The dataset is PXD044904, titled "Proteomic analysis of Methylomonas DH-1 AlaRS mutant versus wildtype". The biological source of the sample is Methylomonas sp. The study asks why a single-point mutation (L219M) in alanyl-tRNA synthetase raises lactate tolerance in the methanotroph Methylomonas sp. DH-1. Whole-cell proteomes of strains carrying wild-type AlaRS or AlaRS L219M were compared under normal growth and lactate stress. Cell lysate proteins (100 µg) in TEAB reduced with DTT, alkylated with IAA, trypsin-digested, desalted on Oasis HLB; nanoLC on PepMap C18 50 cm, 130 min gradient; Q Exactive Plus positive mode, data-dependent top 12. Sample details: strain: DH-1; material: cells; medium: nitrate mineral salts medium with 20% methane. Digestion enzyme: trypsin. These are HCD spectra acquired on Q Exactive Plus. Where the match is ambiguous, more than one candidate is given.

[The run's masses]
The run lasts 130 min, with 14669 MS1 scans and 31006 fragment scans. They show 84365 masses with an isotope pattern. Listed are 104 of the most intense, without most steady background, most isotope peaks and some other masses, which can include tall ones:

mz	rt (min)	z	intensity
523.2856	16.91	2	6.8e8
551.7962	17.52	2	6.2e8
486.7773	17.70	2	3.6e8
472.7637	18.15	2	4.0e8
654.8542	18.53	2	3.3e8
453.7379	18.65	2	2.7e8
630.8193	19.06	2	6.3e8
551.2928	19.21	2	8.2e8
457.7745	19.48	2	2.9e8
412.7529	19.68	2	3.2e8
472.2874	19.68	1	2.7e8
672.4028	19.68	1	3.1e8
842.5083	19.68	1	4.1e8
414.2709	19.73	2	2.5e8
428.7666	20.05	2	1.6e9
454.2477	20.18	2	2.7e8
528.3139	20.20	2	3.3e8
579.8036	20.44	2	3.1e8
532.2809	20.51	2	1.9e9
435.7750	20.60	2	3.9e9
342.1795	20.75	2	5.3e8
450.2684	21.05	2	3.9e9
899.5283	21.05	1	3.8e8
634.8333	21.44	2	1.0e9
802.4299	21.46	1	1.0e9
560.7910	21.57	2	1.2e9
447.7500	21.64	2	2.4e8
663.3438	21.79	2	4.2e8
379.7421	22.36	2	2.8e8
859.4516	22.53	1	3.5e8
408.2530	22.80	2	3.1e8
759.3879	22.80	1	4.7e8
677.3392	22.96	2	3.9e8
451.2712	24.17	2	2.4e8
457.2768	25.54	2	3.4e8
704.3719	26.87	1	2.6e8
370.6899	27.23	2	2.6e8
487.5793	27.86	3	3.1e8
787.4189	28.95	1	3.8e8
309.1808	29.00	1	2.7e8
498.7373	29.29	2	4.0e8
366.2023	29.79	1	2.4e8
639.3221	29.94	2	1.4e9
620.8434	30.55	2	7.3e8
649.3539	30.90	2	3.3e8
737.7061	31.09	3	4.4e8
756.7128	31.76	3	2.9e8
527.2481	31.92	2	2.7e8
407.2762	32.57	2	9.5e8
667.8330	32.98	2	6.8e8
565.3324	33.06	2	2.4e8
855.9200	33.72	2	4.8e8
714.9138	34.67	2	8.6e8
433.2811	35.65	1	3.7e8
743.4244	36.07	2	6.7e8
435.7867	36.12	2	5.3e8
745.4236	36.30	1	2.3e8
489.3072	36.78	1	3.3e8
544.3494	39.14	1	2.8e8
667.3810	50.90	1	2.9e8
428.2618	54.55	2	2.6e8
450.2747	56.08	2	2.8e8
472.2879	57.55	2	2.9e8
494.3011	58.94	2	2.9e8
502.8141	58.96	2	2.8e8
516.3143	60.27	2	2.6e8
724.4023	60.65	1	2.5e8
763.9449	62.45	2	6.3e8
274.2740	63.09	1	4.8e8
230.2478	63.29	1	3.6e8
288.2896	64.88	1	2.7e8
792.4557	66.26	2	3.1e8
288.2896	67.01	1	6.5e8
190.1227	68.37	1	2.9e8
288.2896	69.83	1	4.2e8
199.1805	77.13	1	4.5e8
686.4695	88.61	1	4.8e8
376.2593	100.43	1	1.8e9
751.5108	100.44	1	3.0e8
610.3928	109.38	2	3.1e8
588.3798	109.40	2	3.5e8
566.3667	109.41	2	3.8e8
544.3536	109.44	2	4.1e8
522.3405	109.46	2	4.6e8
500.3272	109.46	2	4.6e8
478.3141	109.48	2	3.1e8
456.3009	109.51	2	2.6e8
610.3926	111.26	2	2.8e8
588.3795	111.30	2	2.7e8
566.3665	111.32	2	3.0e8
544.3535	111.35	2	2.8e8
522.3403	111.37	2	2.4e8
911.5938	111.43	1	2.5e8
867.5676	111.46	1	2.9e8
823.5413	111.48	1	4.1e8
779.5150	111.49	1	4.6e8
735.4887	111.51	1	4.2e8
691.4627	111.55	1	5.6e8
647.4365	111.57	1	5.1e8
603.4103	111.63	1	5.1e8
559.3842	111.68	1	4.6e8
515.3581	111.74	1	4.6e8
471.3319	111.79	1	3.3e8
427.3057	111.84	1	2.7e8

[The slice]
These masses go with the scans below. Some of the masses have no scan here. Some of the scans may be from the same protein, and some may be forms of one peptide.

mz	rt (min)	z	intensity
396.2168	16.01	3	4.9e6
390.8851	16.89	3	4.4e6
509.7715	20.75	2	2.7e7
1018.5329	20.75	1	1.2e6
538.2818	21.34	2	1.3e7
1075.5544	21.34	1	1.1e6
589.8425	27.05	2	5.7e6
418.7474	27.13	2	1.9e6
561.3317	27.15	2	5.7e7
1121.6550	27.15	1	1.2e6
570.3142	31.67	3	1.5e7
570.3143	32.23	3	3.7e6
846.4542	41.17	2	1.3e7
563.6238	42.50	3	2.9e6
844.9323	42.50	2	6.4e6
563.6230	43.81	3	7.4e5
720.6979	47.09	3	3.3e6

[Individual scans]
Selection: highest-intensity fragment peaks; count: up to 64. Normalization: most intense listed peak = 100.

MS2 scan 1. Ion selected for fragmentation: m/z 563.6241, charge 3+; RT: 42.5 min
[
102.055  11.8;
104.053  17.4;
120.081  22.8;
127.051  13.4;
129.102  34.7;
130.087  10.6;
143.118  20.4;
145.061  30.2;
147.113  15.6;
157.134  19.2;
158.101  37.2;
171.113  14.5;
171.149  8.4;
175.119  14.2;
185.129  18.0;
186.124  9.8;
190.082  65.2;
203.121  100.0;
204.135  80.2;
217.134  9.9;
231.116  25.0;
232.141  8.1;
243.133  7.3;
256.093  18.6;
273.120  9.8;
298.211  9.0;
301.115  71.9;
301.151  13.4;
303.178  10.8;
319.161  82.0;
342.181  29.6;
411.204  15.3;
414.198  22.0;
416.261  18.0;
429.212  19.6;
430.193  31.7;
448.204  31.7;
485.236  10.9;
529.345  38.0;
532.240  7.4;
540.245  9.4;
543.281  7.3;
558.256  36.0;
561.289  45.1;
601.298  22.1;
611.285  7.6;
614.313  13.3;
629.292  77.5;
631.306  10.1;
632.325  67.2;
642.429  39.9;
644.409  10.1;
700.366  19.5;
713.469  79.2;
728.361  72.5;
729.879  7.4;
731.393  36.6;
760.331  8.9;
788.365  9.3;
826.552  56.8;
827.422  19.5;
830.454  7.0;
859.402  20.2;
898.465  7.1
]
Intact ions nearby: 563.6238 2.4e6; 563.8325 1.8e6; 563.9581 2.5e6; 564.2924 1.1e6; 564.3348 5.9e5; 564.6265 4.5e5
Marked peaks: imm E at 102.055, imm M at 104.053, imm F at 120.081, y1-H2O at 129.102, y1-NH3 at 130.087, y1 at 147.113, y2-H2O at 186.124, a2 at 203.121, y2 at 204.135, b2 at 231.116, y3-H2O at 301.151, y3 at 319.161, int(PPF) at 342.181, int(PPFS) at 429.212, y4-H2O at 430.193, y4 at 448.204, int(PFSEA) at 532.240, y5-H2O at 543.281, int(PPFSE) at 558.256, y5 at 561.289, y6-H2O at 614.313, int(PPFSEA) at 629.292, int(PFSEAV) at 631.306, y6 at 632.325, y14^2+ at 729.879, y7 at 731.393, b7 at 788.365, y8 at 830.454, b8 at 859.402
Putative peptide: MVPPFSEAVVALEN(+0.98)GK
Certainty: firm

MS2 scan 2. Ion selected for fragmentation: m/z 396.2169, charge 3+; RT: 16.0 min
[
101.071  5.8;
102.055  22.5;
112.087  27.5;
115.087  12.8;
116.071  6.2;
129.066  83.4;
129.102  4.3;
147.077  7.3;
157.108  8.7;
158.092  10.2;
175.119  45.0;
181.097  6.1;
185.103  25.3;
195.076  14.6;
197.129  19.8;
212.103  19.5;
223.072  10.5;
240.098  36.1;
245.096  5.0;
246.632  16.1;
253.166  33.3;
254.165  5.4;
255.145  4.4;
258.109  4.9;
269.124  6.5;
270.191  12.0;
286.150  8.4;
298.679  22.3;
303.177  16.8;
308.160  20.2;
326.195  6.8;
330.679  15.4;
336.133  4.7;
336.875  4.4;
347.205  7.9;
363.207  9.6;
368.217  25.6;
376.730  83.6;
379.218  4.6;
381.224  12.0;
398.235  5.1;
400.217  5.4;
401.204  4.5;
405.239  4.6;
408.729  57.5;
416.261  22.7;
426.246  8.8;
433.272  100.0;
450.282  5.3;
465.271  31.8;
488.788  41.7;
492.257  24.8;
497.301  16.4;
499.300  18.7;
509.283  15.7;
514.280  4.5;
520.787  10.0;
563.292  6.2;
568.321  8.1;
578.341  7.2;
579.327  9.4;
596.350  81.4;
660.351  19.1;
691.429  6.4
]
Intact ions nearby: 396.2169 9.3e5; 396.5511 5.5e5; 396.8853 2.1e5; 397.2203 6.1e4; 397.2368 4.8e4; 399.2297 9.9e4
Marked peaks: imm Q at 101.071, a1 at 102.055, imm R-NH3 at 112.087, y1-H2O at 157.108, y1-NH3 at 158.092, y1 at 175.119, b2-H2O at 240.098, b4-H2O^2+ at 255.145, b2 at 258.109, y2-NH3 at 286.150, y5-CH4SO^2+ at 298.679, y2 at 303.177, y5^2+ at 330.679, y6-CH4SO^2+ at 376.730, y6-NH3^2+ at 400.217, y6^2+ at 408.729, y3 at 416.261, y7-CH4SO^2+ at 433.272, y7^2+ at 465.271, y4-CH4SO at 499.300, b4-H2O at 509.283, int(IRPM(+15.99)) at 514.280, y8-NH3^2+ at 520.787, y4 at 563.292, y5-CH4SO at 596.350, y5 at 660.351
Putative peptide: EQIRPM(+15.99)LQR
Certainty: fair
Also possible: EQLRPM(+15.99)LQR (speculative)
I/L variants: identical fragment masses.

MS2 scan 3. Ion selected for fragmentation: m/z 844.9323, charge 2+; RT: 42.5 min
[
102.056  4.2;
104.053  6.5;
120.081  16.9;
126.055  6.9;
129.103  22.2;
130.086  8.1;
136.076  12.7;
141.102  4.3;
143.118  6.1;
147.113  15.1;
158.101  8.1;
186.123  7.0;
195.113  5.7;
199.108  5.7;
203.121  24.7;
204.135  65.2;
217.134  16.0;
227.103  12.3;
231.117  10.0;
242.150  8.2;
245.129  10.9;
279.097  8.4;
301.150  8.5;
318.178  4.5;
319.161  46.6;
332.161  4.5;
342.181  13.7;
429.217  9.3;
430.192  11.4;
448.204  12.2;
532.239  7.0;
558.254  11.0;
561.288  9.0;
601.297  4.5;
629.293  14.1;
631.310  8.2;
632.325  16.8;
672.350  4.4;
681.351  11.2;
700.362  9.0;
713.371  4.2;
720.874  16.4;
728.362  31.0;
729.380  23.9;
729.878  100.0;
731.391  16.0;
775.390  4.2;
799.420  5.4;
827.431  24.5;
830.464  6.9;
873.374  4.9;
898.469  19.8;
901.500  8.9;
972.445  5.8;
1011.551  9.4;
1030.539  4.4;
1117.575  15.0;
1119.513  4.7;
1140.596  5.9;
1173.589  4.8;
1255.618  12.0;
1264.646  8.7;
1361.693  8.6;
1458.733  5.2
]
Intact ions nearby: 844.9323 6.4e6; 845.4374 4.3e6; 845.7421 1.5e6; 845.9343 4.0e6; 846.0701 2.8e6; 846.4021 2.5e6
The same neutral mass as scan 1, in a different charge state and at about the same time. Shared peaks include that scan's y2, y3, y4, y5, y6, y7, y8 and y14^2+.
Marked peaks: imm E at 102.056, imm M at 104.053, imm F at 120.081, y1-H2O at 129.103, y1-NH3 at 130.086, y1 at 147.113, y2-H2O at 186.123, int(PP) at 195.113, a2 at 203.121, y2 at 204.135, int(PF-CO) at 217.134, b2 at 231.117, int(PF) at 245.129, y3-H2O at 301.150, y3 at 319.161, int(PFS) at 332.161, int(PPF) at 342.181, int(PPFS) at 429.217, y4-H2O at 430.192, y4 at 448.204, int(PFSEA) at 532.239, int(PPFSE) at 558.254, y5 at 561.288, int(PPFSEA) at 629.293, int(PFSEAV) at 631.310, y6 at 632.325, y13-H2O^2+ at 672.350, y13^2+ at 681.351, y14-H2O^2+ at 720.874, y14^2+ at 729.878, y7 at 731.391, y8 at 830.464, y9 at 901.500, y10 at 1030.539, y11 at 1117.575, y12 at 1264.646, y13 at 1361.693
Putative peptide: MVPPFSEAVVALEN(+0.98)GK
Certainty: firm

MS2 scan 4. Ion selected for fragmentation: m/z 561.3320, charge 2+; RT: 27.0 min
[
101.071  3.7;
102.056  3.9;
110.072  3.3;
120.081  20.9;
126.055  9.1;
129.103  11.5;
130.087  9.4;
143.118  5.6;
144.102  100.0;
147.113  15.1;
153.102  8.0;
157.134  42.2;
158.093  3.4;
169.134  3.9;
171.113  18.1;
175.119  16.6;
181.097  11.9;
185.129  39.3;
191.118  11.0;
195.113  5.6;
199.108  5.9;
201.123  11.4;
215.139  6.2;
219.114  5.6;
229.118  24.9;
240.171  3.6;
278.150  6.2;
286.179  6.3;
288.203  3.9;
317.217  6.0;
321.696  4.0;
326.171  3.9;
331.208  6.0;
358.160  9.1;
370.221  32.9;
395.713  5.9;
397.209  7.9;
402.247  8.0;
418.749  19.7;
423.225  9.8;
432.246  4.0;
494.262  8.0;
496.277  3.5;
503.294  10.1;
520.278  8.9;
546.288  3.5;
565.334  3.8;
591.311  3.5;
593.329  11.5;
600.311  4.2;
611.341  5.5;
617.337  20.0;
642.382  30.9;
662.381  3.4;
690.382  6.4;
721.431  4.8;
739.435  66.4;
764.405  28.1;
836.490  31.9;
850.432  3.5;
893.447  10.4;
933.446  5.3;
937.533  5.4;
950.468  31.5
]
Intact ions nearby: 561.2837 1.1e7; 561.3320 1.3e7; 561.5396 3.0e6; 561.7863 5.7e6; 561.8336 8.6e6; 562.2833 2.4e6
Marked peaks: y1-H2O at 129.103, y1-NH3 at 130.087, y1 at 147.113, a2 at 157.134, b2 at 185.129, b3 at 286.179, y3 at 317.217, y6^2+ at 321.696, int(PLD) at 326.171, y7^2+ at 370.221, int(PLDA) at 397.209, y8^2+ at 418.749, int(PPLD) at 423.225, y4 at 432.246, int(PPLDA) at 494.262, int(PLDAV) at 496.277, int(PPPLD) at 520.278, int(PPPLDA) at 591.311, int(PPLDAV) at 593.329, y6 at 642.382, y7-H2O at 721.431, y7 at 739.435, y8 at 836.490, y9 at 937.533
Putative peptide: ALTPPPLDAVK
Certainty: firm

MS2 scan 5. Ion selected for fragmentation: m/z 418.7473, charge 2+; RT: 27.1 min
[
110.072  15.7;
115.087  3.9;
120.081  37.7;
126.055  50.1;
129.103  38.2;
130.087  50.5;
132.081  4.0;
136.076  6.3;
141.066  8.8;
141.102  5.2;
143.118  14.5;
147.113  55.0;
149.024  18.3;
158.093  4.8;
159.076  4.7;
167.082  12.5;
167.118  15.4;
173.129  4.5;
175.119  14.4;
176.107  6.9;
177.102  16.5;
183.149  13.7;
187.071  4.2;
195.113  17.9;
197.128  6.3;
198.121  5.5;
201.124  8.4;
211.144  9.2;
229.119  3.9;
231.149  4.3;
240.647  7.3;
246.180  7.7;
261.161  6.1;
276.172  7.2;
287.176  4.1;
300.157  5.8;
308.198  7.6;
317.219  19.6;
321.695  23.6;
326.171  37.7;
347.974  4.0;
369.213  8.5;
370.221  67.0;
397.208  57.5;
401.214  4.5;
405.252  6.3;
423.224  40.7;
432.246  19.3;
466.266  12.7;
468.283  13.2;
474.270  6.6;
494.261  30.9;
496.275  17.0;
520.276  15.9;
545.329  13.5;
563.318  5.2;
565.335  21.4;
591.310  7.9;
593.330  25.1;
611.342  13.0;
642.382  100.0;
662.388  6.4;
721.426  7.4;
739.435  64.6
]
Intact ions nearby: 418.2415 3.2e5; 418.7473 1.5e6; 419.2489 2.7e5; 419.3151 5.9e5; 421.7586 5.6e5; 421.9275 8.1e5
Against scan 4, this peptide measures about 285.17 Da lighter. The two peak together, so the shorter may have broken off the longer in the ion source. Shared peaks include scan 4's y1, y3, y4, y6, y6^2+, y7 and y7^2+.
Marked peaks: y1-H2O at 129.103, y1-NH3 at 130.087, y1 at 147.113, int(DA-CO) at 159.076, a2 at 167.118, b2-H2O at 177.102, int(PL-CO) at 183.149, int(DA) at 187.071, b2 at 195.113, int(LD-CO) at 201.124, int(PL) at 211.144, int(LD) at 229.119, y2 at 246.180, int(LDA) at 300.157, int(PPL) at 308.198, y3 at 317.219, y6^2+ at 321.695, int(PLD) at 326.171, y7^2+ at 370.221, int(PLDA) at 397.208, b4 at 405.252, int(PPLD) at 423.224, y4 at 432.246, int(PPLDA) at 494.261, int(PLDAV) at 496.275, b5 at 520.276, y5 at 545.329, a6 at 563.318, b6 at 591.310, int(PPLDAV) at 593.330, y6 at 642.382, y7-H2O at 721.426, y7 at 739.435
Putative peptide: PPPLDAVK
Certainty: firm

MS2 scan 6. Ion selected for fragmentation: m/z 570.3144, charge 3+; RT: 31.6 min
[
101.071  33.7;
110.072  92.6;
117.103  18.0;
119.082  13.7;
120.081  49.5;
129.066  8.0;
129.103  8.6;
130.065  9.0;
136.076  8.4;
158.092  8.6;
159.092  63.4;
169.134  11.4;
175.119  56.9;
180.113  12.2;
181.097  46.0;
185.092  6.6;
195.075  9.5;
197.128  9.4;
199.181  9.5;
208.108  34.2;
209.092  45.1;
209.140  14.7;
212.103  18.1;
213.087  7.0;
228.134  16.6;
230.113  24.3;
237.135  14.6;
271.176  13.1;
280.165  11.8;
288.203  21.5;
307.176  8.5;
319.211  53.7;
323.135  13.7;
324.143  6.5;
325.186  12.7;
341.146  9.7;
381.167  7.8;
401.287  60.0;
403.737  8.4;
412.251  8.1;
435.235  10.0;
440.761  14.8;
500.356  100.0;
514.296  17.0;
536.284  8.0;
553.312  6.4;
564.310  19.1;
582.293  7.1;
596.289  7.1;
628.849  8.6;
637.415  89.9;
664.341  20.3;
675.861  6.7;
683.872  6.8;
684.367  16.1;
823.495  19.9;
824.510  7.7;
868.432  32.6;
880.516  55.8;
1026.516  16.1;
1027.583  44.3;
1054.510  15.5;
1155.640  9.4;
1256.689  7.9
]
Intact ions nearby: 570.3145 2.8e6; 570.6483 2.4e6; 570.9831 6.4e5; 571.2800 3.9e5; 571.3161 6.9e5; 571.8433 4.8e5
Marked peaks: a1 at 101.071, imm H at 110.072, imm F at 120.081, y1-NH3 at 158.092, imm W at 159.092, int(PV-CO) at 169.134, y1 at 175.119, int(PV) at 197.128, b2-H2O at 208.108, b2-NH3 at 209.092, int(HV-CO) at 209.140, int(QT-H2O) at 212.103, int(VQ) at 228.134, int(QT) at 230.113, int(HV) at 237.135, y2-NH3 at 271.176, y2 at 288.203, b3-H2O at 307.176, y5^2+ at 319.211, b3 at 325.186, int(GWH) at 381.167, y3 at 401.287, y6-NH3^2+ at 403.737, y6^2+ at 412.251, b4-H2O at 435.235, y7^2+ at 440.761, y4 at 500.356, y8^2+ at 514.296, b5-H2O at 536.284, precursor-H2O^3+ at 564.310, b10-H2O^2+ at 596.289, y10^2+ at 628.849, y5 at 637.415, b6-H2O at 664.341, y11-H2O^2+ at 683.872, y11-NH3^2+ at 684.367, y6 at 823.495, b8-H2O at 868.432, y7 at 880.516, y8 at 1027.583, b9-H2O at 1054.510, y9 at 1155.640, y10 at 1256.689
Putative peptide: QPVQTQFGWHVILR
Certainty: firm

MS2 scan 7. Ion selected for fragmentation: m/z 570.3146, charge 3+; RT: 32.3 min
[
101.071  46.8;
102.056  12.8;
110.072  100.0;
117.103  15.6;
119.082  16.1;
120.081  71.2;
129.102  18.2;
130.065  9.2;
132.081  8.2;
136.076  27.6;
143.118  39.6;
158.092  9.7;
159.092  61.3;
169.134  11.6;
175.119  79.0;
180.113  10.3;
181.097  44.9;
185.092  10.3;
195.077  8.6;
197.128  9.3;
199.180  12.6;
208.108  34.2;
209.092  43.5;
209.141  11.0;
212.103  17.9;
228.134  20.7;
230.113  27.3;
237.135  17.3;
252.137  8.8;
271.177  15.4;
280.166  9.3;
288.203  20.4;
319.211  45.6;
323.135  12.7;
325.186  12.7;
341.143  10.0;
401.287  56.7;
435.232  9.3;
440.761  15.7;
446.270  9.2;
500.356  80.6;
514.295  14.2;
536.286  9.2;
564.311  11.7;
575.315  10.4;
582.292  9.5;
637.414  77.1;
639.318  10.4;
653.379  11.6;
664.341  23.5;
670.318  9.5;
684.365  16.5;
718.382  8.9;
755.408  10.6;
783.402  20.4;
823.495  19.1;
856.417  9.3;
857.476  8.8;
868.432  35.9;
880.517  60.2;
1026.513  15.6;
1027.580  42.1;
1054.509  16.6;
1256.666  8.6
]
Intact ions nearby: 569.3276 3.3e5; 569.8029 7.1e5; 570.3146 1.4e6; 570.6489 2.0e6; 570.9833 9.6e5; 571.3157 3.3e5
The same precursor as scan 6. Shared peaks include scan 6's y4, y5, y5^2+, y6, y7, y7^2+, y8 and y8^2+.
Marked peaks: a1 at 101.071, imm H at 110.072, imm F at 120.081, y1-NH3 at 158.092, imm W at 159.092, int(PV-CO) at 169.134, y1 at 175.119, int(PV) at 197.128, b2-H2O at 208.108, b2-NH3 at 209.092, int(HV-CO) at 209.141, int(QT-H2O) at 212.103, int(VQ) at 228.134, int(QT) at 230.113, int(HV) at 237.135, y2-NH3 at 271.177, y2 at 288.203, y5^2+ at 319.211, b3 at 325.186, y3 at 401.287, b4-H2O at 435.232, y7^2+ at 440.761, y4 at 500.356, y8^2+ at 514.295, b5-H2O at 536.286, precursor-H2O^3+ at 564.311, y5 at 637.414, b6-H2O at 664.341, y11-NH3^2+ at 684.365, y6 at 823.495, b8-H2O at 868.432, y7 at 880.517, y8 at 1027.580, b9-H2O at 1054.509
Putative peptide: QPVQTQFGWHVILR
Certainty: firm

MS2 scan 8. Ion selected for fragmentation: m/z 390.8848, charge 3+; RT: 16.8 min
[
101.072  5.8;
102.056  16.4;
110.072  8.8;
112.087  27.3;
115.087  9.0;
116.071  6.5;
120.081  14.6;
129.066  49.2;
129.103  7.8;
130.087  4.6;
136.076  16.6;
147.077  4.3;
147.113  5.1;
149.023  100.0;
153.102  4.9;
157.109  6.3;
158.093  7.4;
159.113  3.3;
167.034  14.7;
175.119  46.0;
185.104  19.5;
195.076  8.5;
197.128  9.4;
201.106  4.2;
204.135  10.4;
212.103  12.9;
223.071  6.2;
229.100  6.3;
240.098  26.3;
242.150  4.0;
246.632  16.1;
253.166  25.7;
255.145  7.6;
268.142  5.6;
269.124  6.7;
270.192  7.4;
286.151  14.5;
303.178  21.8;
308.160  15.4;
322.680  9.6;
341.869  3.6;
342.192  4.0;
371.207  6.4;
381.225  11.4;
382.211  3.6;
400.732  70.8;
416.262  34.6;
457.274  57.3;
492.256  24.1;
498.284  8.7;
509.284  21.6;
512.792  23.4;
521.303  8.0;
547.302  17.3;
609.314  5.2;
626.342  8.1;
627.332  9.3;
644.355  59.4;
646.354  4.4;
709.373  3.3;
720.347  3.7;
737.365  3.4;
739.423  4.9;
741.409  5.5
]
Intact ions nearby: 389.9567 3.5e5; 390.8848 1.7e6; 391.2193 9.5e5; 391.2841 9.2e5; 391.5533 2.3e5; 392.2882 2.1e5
Marked peaks: imm Q at 101.072, a1 at 102.056, imm R-NH3 at 112.087, y1-H2O at 157.109, y1-NH3 at 158.093, y1 at 175.119, int(PM-CO) at 201.106, int(PM) at 229.100, b2-H2O at 240.098, int(QI) at 242.150, b4-H2O^2+ at 255.145, int(IR) at 270.192, y2-NH3 at 286.151, y2 at 303.178, y5^2+ at 322.680, y6^2+ at 400.732, y3 at 416.262, y7^2+ at 457.274, int(IRPM) at 498.284, b4-H2O at 509.284, y8-NH3^2+ at 512.792, y8^2+ at 521.303, y4 at 547.302, y5-NH3 at 627.332, y5 at 644.355
Putative peptide: EQIRPMLQR
Certainty: fair
Also possible: EQLRPMLQR (speculative)
I/L variants: identical fragment masses.

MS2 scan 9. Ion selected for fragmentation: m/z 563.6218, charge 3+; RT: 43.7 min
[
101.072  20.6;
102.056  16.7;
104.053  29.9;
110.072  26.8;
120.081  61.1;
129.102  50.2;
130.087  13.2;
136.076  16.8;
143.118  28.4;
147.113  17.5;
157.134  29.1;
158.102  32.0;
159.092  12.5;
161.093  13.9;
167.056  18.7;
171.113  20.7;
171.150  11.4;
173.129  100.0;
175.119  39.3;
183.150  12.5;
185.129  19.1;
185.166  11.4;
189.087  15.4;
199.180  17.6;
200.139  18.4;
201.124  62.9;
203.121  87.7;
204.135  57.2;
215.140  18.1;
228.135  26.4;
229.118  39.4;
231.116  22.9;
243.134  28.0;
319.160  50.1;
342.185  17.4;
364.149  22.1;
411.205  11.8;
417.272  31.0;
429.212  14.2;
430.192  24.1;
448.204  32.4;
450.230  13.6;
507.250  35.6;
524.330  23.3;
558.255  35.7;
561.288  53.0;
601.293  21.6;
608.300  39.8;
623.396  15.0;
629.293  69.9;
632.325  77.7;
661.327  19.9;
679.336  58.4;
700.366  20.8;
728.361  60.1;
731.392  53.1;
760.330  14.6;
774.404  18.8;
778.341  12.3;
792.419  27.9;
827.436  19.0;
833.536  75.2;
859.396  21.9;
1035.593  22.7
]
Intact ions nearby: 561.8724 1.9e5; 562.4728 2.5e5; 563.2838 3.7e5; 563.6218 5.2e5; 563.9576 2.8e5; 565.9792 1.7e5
The same neutral mass as scan 3, at another charge. Recurring here: that scan's b2, y1, y2, y3, y4, y5, y6 and y7.
Marked peaks: imm E at 102.056, imm M at 104.053, imm F at 120.081, y1-H2O at 129.102, y1-NH3 at 130.087, y1 at 147.113, a2 at 203.121, y2 at 204.135, b2 at 231.116, y3 at 319.160, int(FSE) at 364.149, int(PPFS) at 429.212, y4-H2O at 430.192, y4 at 448.204, int(PPFSE) at 558.255, y5 at 561.288, int(PPFSEA) at 629.293, y6 at 632.325, y7 at 731.392, b8 at 859.396
Putative peptide: MVPPFSEAVVALEN(+0.98)GK
Certainty: firm

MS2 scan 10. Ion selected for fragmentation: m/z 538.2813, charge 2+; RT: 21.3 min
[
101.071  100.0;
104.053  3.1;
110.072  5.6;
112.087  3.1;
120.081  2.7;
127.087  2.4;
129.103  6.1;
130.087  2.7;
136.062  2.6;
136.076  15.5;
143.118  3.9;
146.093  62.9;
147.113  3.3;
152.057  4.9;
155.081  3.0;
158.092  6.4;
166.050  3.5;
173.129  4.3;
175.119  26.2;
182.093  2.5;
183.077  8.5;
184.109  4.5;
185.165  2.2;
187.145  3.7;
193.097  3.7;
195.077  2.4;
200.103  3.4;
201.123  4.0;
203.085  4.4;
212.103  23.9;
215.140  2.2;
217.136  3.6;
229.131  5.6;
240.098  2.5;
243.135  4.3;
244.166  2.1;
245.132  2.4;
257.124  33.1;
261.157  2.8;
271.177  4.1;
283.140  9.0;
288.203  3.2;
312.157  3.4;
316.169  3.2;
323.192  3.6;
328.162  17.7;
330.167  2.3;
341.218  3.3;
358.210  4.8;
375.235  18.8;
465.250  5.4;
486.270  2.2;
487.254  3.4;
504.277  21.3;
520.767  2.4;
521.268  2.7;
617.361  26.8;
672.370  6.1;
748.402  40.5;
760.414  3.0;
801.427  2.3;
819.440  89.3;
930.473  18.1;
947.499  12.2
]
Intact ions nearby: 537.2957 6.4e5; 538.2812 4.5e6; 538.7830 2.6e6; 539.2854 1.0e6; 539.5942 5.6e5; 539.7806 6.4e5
Marked peaks: a1 at 101.071, imm M at 104.053, imm R-NH3 at 112.087, y1-NH3 at 158.092, int(SL-CO) at 173.129, y1 at 175.119, int(QA) at 200.103, int(SL) at 201.123, int(AM) at 203.085, int(IE-CO) at 215.140, int(MI-CO) at 217.136, a2 at 229.131, b2-NH3 at 240.098, int(IE) at 243.135, int(MI) at 245.132, b2 at 257.124, y2-NH3 at 271.177, y2 at 288.203, int(IES-H2O) at 312.157, int(AMI) at 316.169, b3 at 328.162, int(IES) at 330.167, y3-NH3 at 358.210, y3 at 375.235, y8-H2O^2+ at 465.250, y4-H2O at 486.270, y4-NH3 at 487.254, y4 at 504.277, y5 at 617.361, y6 at 748.402, y7-H2O at 801.427, y7 at 819.440, y8-NH3 at 930.473, y8 at 947.499
Putative peptide: (+57.02)-AQAMIESLR
Certainty: good

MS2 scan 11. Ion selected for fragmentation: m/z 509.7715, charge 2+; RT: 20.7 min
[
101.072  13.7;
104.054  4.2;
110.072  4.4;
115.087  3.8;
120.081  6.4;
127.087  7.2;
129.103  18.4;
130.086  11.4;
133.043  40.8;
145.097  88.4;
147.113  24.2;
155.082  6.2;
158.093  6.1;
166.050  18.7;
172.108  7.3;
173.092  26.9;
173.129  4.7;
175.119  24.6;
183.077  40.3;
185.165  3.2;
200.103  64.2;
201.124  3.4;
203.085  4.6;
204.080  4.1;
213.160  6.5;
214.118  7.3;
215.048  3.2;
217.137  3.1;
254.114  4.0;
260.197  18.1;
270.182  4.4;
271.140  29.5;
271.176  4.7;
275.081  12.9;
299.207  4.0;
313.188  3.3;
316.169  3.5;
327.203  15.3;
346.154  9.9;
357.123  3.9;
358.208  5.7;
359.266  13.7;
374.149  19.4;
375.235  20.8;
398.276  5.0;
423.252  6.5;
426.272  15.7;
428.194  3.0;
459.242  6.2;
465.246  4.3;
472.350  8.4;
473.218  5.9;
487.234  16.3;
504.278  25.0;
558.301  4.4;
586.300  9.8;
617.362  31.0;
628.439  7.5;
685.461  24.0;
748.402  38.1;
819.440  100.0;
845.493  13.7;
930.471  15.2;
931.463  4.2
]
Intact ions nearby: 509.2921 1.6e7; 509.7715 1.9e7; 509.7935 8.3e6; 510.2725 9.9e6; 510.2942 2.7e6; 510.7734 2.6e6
Relative to scan 10, this peptide measures about 57.02 Da lighter. The peaks in common include that scan's y1, y3, y4, y5, y6 and y7. Shifted by that mass: scan 10's b2 to 200.103, b3 to 271.140.
Marked peaks: imm Q at 101.072, imm M at 104.054, y1-NH3 at 158.093, a2 at 172.108, int(SL-CO) at 173.129, y1 at 175.119, b2-NH3 at 183.077, b2 at 200.103, int(SL) at 201.124, int(AM) at 203.085, b3-NH3 at 254.114, b3 at 271.140, y2-NH3 at 271.176, int(AMI) at 316.169, y3-NH3 at 358.208, y3 at 375.235, y8-H2O^2+ at 465.246, y4 at 504.278, y5 at 617.362, y6 at 748.402, y7 at 819.440, y8-NH3 at 930.471
Putative peptide: AQAMIESLR
Certainty: firm
Probable co-eluting peptide: TAC(+57.02)GGVIVIK [z=2] - y1 at 147.113, b2 at 173.092, y2 at 260.197, y3 at 359.266, y4 at 472.350, y6 at 628.439, y7 at 685.461, y8 at 845.493

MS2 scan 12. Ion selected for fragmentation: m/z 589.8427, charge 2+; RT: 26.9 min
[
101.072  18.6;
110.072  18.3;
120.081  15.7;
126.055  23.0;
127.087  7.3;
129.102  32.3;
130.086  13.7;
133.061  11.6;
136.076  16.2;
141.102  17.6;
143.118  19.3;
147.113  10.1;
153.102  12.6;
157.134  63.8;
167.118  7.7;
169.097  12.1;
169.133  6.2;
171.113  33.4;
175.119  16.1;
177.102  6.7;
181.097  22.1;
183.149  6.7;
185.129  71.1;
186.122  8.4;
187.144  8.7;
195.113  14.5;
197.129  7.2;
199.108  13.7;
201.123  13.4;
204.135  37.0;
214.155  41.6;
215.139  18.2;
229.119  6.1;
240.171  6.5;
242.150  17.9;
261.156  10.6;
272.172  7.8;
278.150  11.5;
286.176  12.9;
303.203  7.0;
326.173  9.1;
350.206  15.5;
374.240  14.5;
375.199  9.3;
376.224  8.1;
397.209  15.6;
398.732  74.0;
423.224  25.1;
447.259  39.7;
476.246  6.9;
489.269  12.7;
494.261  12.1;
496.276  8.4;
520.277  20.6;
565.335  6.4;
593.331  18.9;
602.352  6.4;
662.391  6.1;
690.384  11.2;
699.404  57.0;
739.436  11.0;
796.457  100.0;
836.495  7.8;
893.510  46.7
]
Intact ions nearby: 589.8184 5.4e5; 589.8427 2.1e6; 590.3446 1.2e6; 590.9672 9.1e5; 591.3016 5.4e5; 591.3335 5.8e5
Marked peaks: no ion series assigned
Putative peptide: none found

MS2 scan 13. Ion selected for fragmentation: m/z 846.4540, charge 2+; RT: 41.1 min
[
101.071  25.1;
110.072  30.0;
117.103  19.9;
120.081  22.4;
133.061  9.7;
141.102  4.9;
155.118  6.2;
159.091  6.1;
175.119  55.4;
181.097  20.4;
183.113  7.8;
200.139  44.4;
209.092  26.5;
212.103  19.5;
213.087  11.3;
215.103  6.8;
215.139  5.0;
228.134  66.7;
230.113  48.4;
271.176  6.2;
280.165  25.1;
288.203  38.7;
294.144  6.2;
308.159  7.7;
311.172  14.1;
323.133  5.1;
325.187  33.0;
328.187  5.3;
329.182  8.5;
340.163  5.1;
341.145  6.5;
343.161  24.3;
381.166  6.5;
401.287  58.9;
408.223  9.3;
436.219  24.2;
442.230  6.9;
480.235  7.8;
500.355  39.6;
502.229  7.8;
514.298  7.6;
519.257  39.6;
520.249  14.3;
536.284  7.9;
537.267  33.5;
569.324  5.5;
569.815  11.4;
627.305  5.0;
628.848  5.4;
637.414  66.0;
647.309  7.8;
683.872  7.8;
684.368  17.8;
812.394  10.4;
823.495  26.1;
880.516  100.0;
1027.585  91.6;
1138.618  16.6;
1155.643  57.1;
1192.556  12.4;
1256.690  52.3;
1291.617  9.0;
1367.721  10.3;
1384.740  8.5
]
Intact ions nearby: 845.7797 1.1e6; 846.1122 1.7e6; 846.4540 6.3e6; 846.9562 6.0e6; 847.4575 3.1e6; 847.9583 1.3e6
Relative to scan 6, this peptide measures about 17.03 Da lighter. The peaks in common include scan 6's y5, y6, y7, y8, y8^2+, y9, y10 and y10^2+. Moved by the same mass: scan 6's b3 to 308.159.
Marked peaks: imm Q at 101.071, imm H at 110.072, imm F at 120.081, imm W at 159.091, y1 at 175.119, a2 at 181.097, int(VQ-CO) at 200.139, b2 at 209.092, int(QT-H2O) at 212.103, int(VQ) at 228.134, int(QT) at 230.113, y2-NH3 at 271.176, a3 at 280.165, y2 at 288.203, b3 at 308.159, int(VQT-H2O) at 311.172, int(PVQ) at 325.187, int(VQT) at 329.182, int(GWH) at 381.166, y3 at 401.287, a4 at 408.223, b4 at 436.219, int(GWHV) at 480.235, y4 at 500.355, y8^2+ at 514.298, b5-H2O at 519.257, b5 at 537.267, y9-NH3^2+ at 569.815, y10^2+ at 628.848, y5 at 637.414, b6-H2O at 647.309, y11-H2O^2+ at 683.872, y11-NH3^2+ at 684.368, b7 at 812.394, y6 at 823.495, y7 at 880.516, y8 at 1027.585, y9-NH3 at 1138.618, y9 at 1155.643, b10 at 1192.556, y10 at 1256.690, b11 at 1291.617, y11-NH3 at 1367.721, y11 at 1384.740
Putative peptide: (-17.03)-QPVQTQFGWHVILR
Certainty: firm

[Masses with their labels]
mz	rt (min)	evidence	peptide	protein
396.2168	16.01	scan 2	EQIRPM(+15.99)LQR (I or L uncertain)	peptidylprolyl isomerase (A0A291IN19)
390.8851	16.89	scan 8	EQIRPMLQR (I or L uncertain)	peptidylprolyl isomerase (A0A291IN19)
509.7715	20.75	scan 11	AQAMIESLR	peptidylprolyl isomerase (A0A291IN19)
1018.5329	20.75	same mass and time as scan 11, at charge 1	AQAMIESLR	peptidylprolyl isomerase (A0A291IN19)
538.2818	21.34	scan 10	(+57.02)-AQAMIESLR	peptidylprolyl isomerase (A0A291IN19)
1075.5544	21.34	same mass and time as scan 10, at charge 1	(+57.02)-AQAMIESLR	peptidylprolyl isomerase (A0A291IN19)
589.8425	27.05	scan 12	no label	-
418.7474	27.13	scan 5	PPPLDAVK	peptidylprolyl isomerase (A0A291IN19)
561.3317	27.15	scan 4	ALTPPPLDAVK	peptidylprolyl isomerase (A0A291IN19)
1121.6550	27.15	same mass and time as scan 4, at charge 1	ALTPPPLDAVK	peptidylprolyl isomerase (A0A291IN19)
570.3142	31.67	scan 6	QPVQTQFGWHVILR	peptidylprolyl isomerase (A0A291IN19)
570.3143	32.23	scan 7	QPVQTQFGWHVILR	peptidylprolyl isomerase (A0A291IN19)
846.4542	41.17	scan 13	(-17.03)-QPVQTQFGWHVILR	peptidylprolyl isomerase (A0A291IN19)
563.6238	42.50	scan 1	MVPPFSEAVVALEN(+0.98)GK	peptidylprolyl isomerase (A0A291IN19)
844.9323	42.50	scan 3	MVPPFSEAVVALEN(+0.98)GK	peptidylprolyl isomerase (A0A291IN19)
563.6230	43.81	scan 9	MVPPFSEAVVALEN(+0.98)GK	peptidylprolyl isomerase (A0A291IN19)
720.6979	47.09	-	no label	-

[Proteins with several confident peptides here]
- Scans 1, 2, 3, 4, 5, 6, 7, 8, 9, 10, 11 and 13: 6 peptides of peptidylprolyl isomerase (A1356_08825, A0A291IN19, Methylomonas koyamae). These scans cover residues 198-213, 217-230, 235-254 and 257-265 of its 332 residues.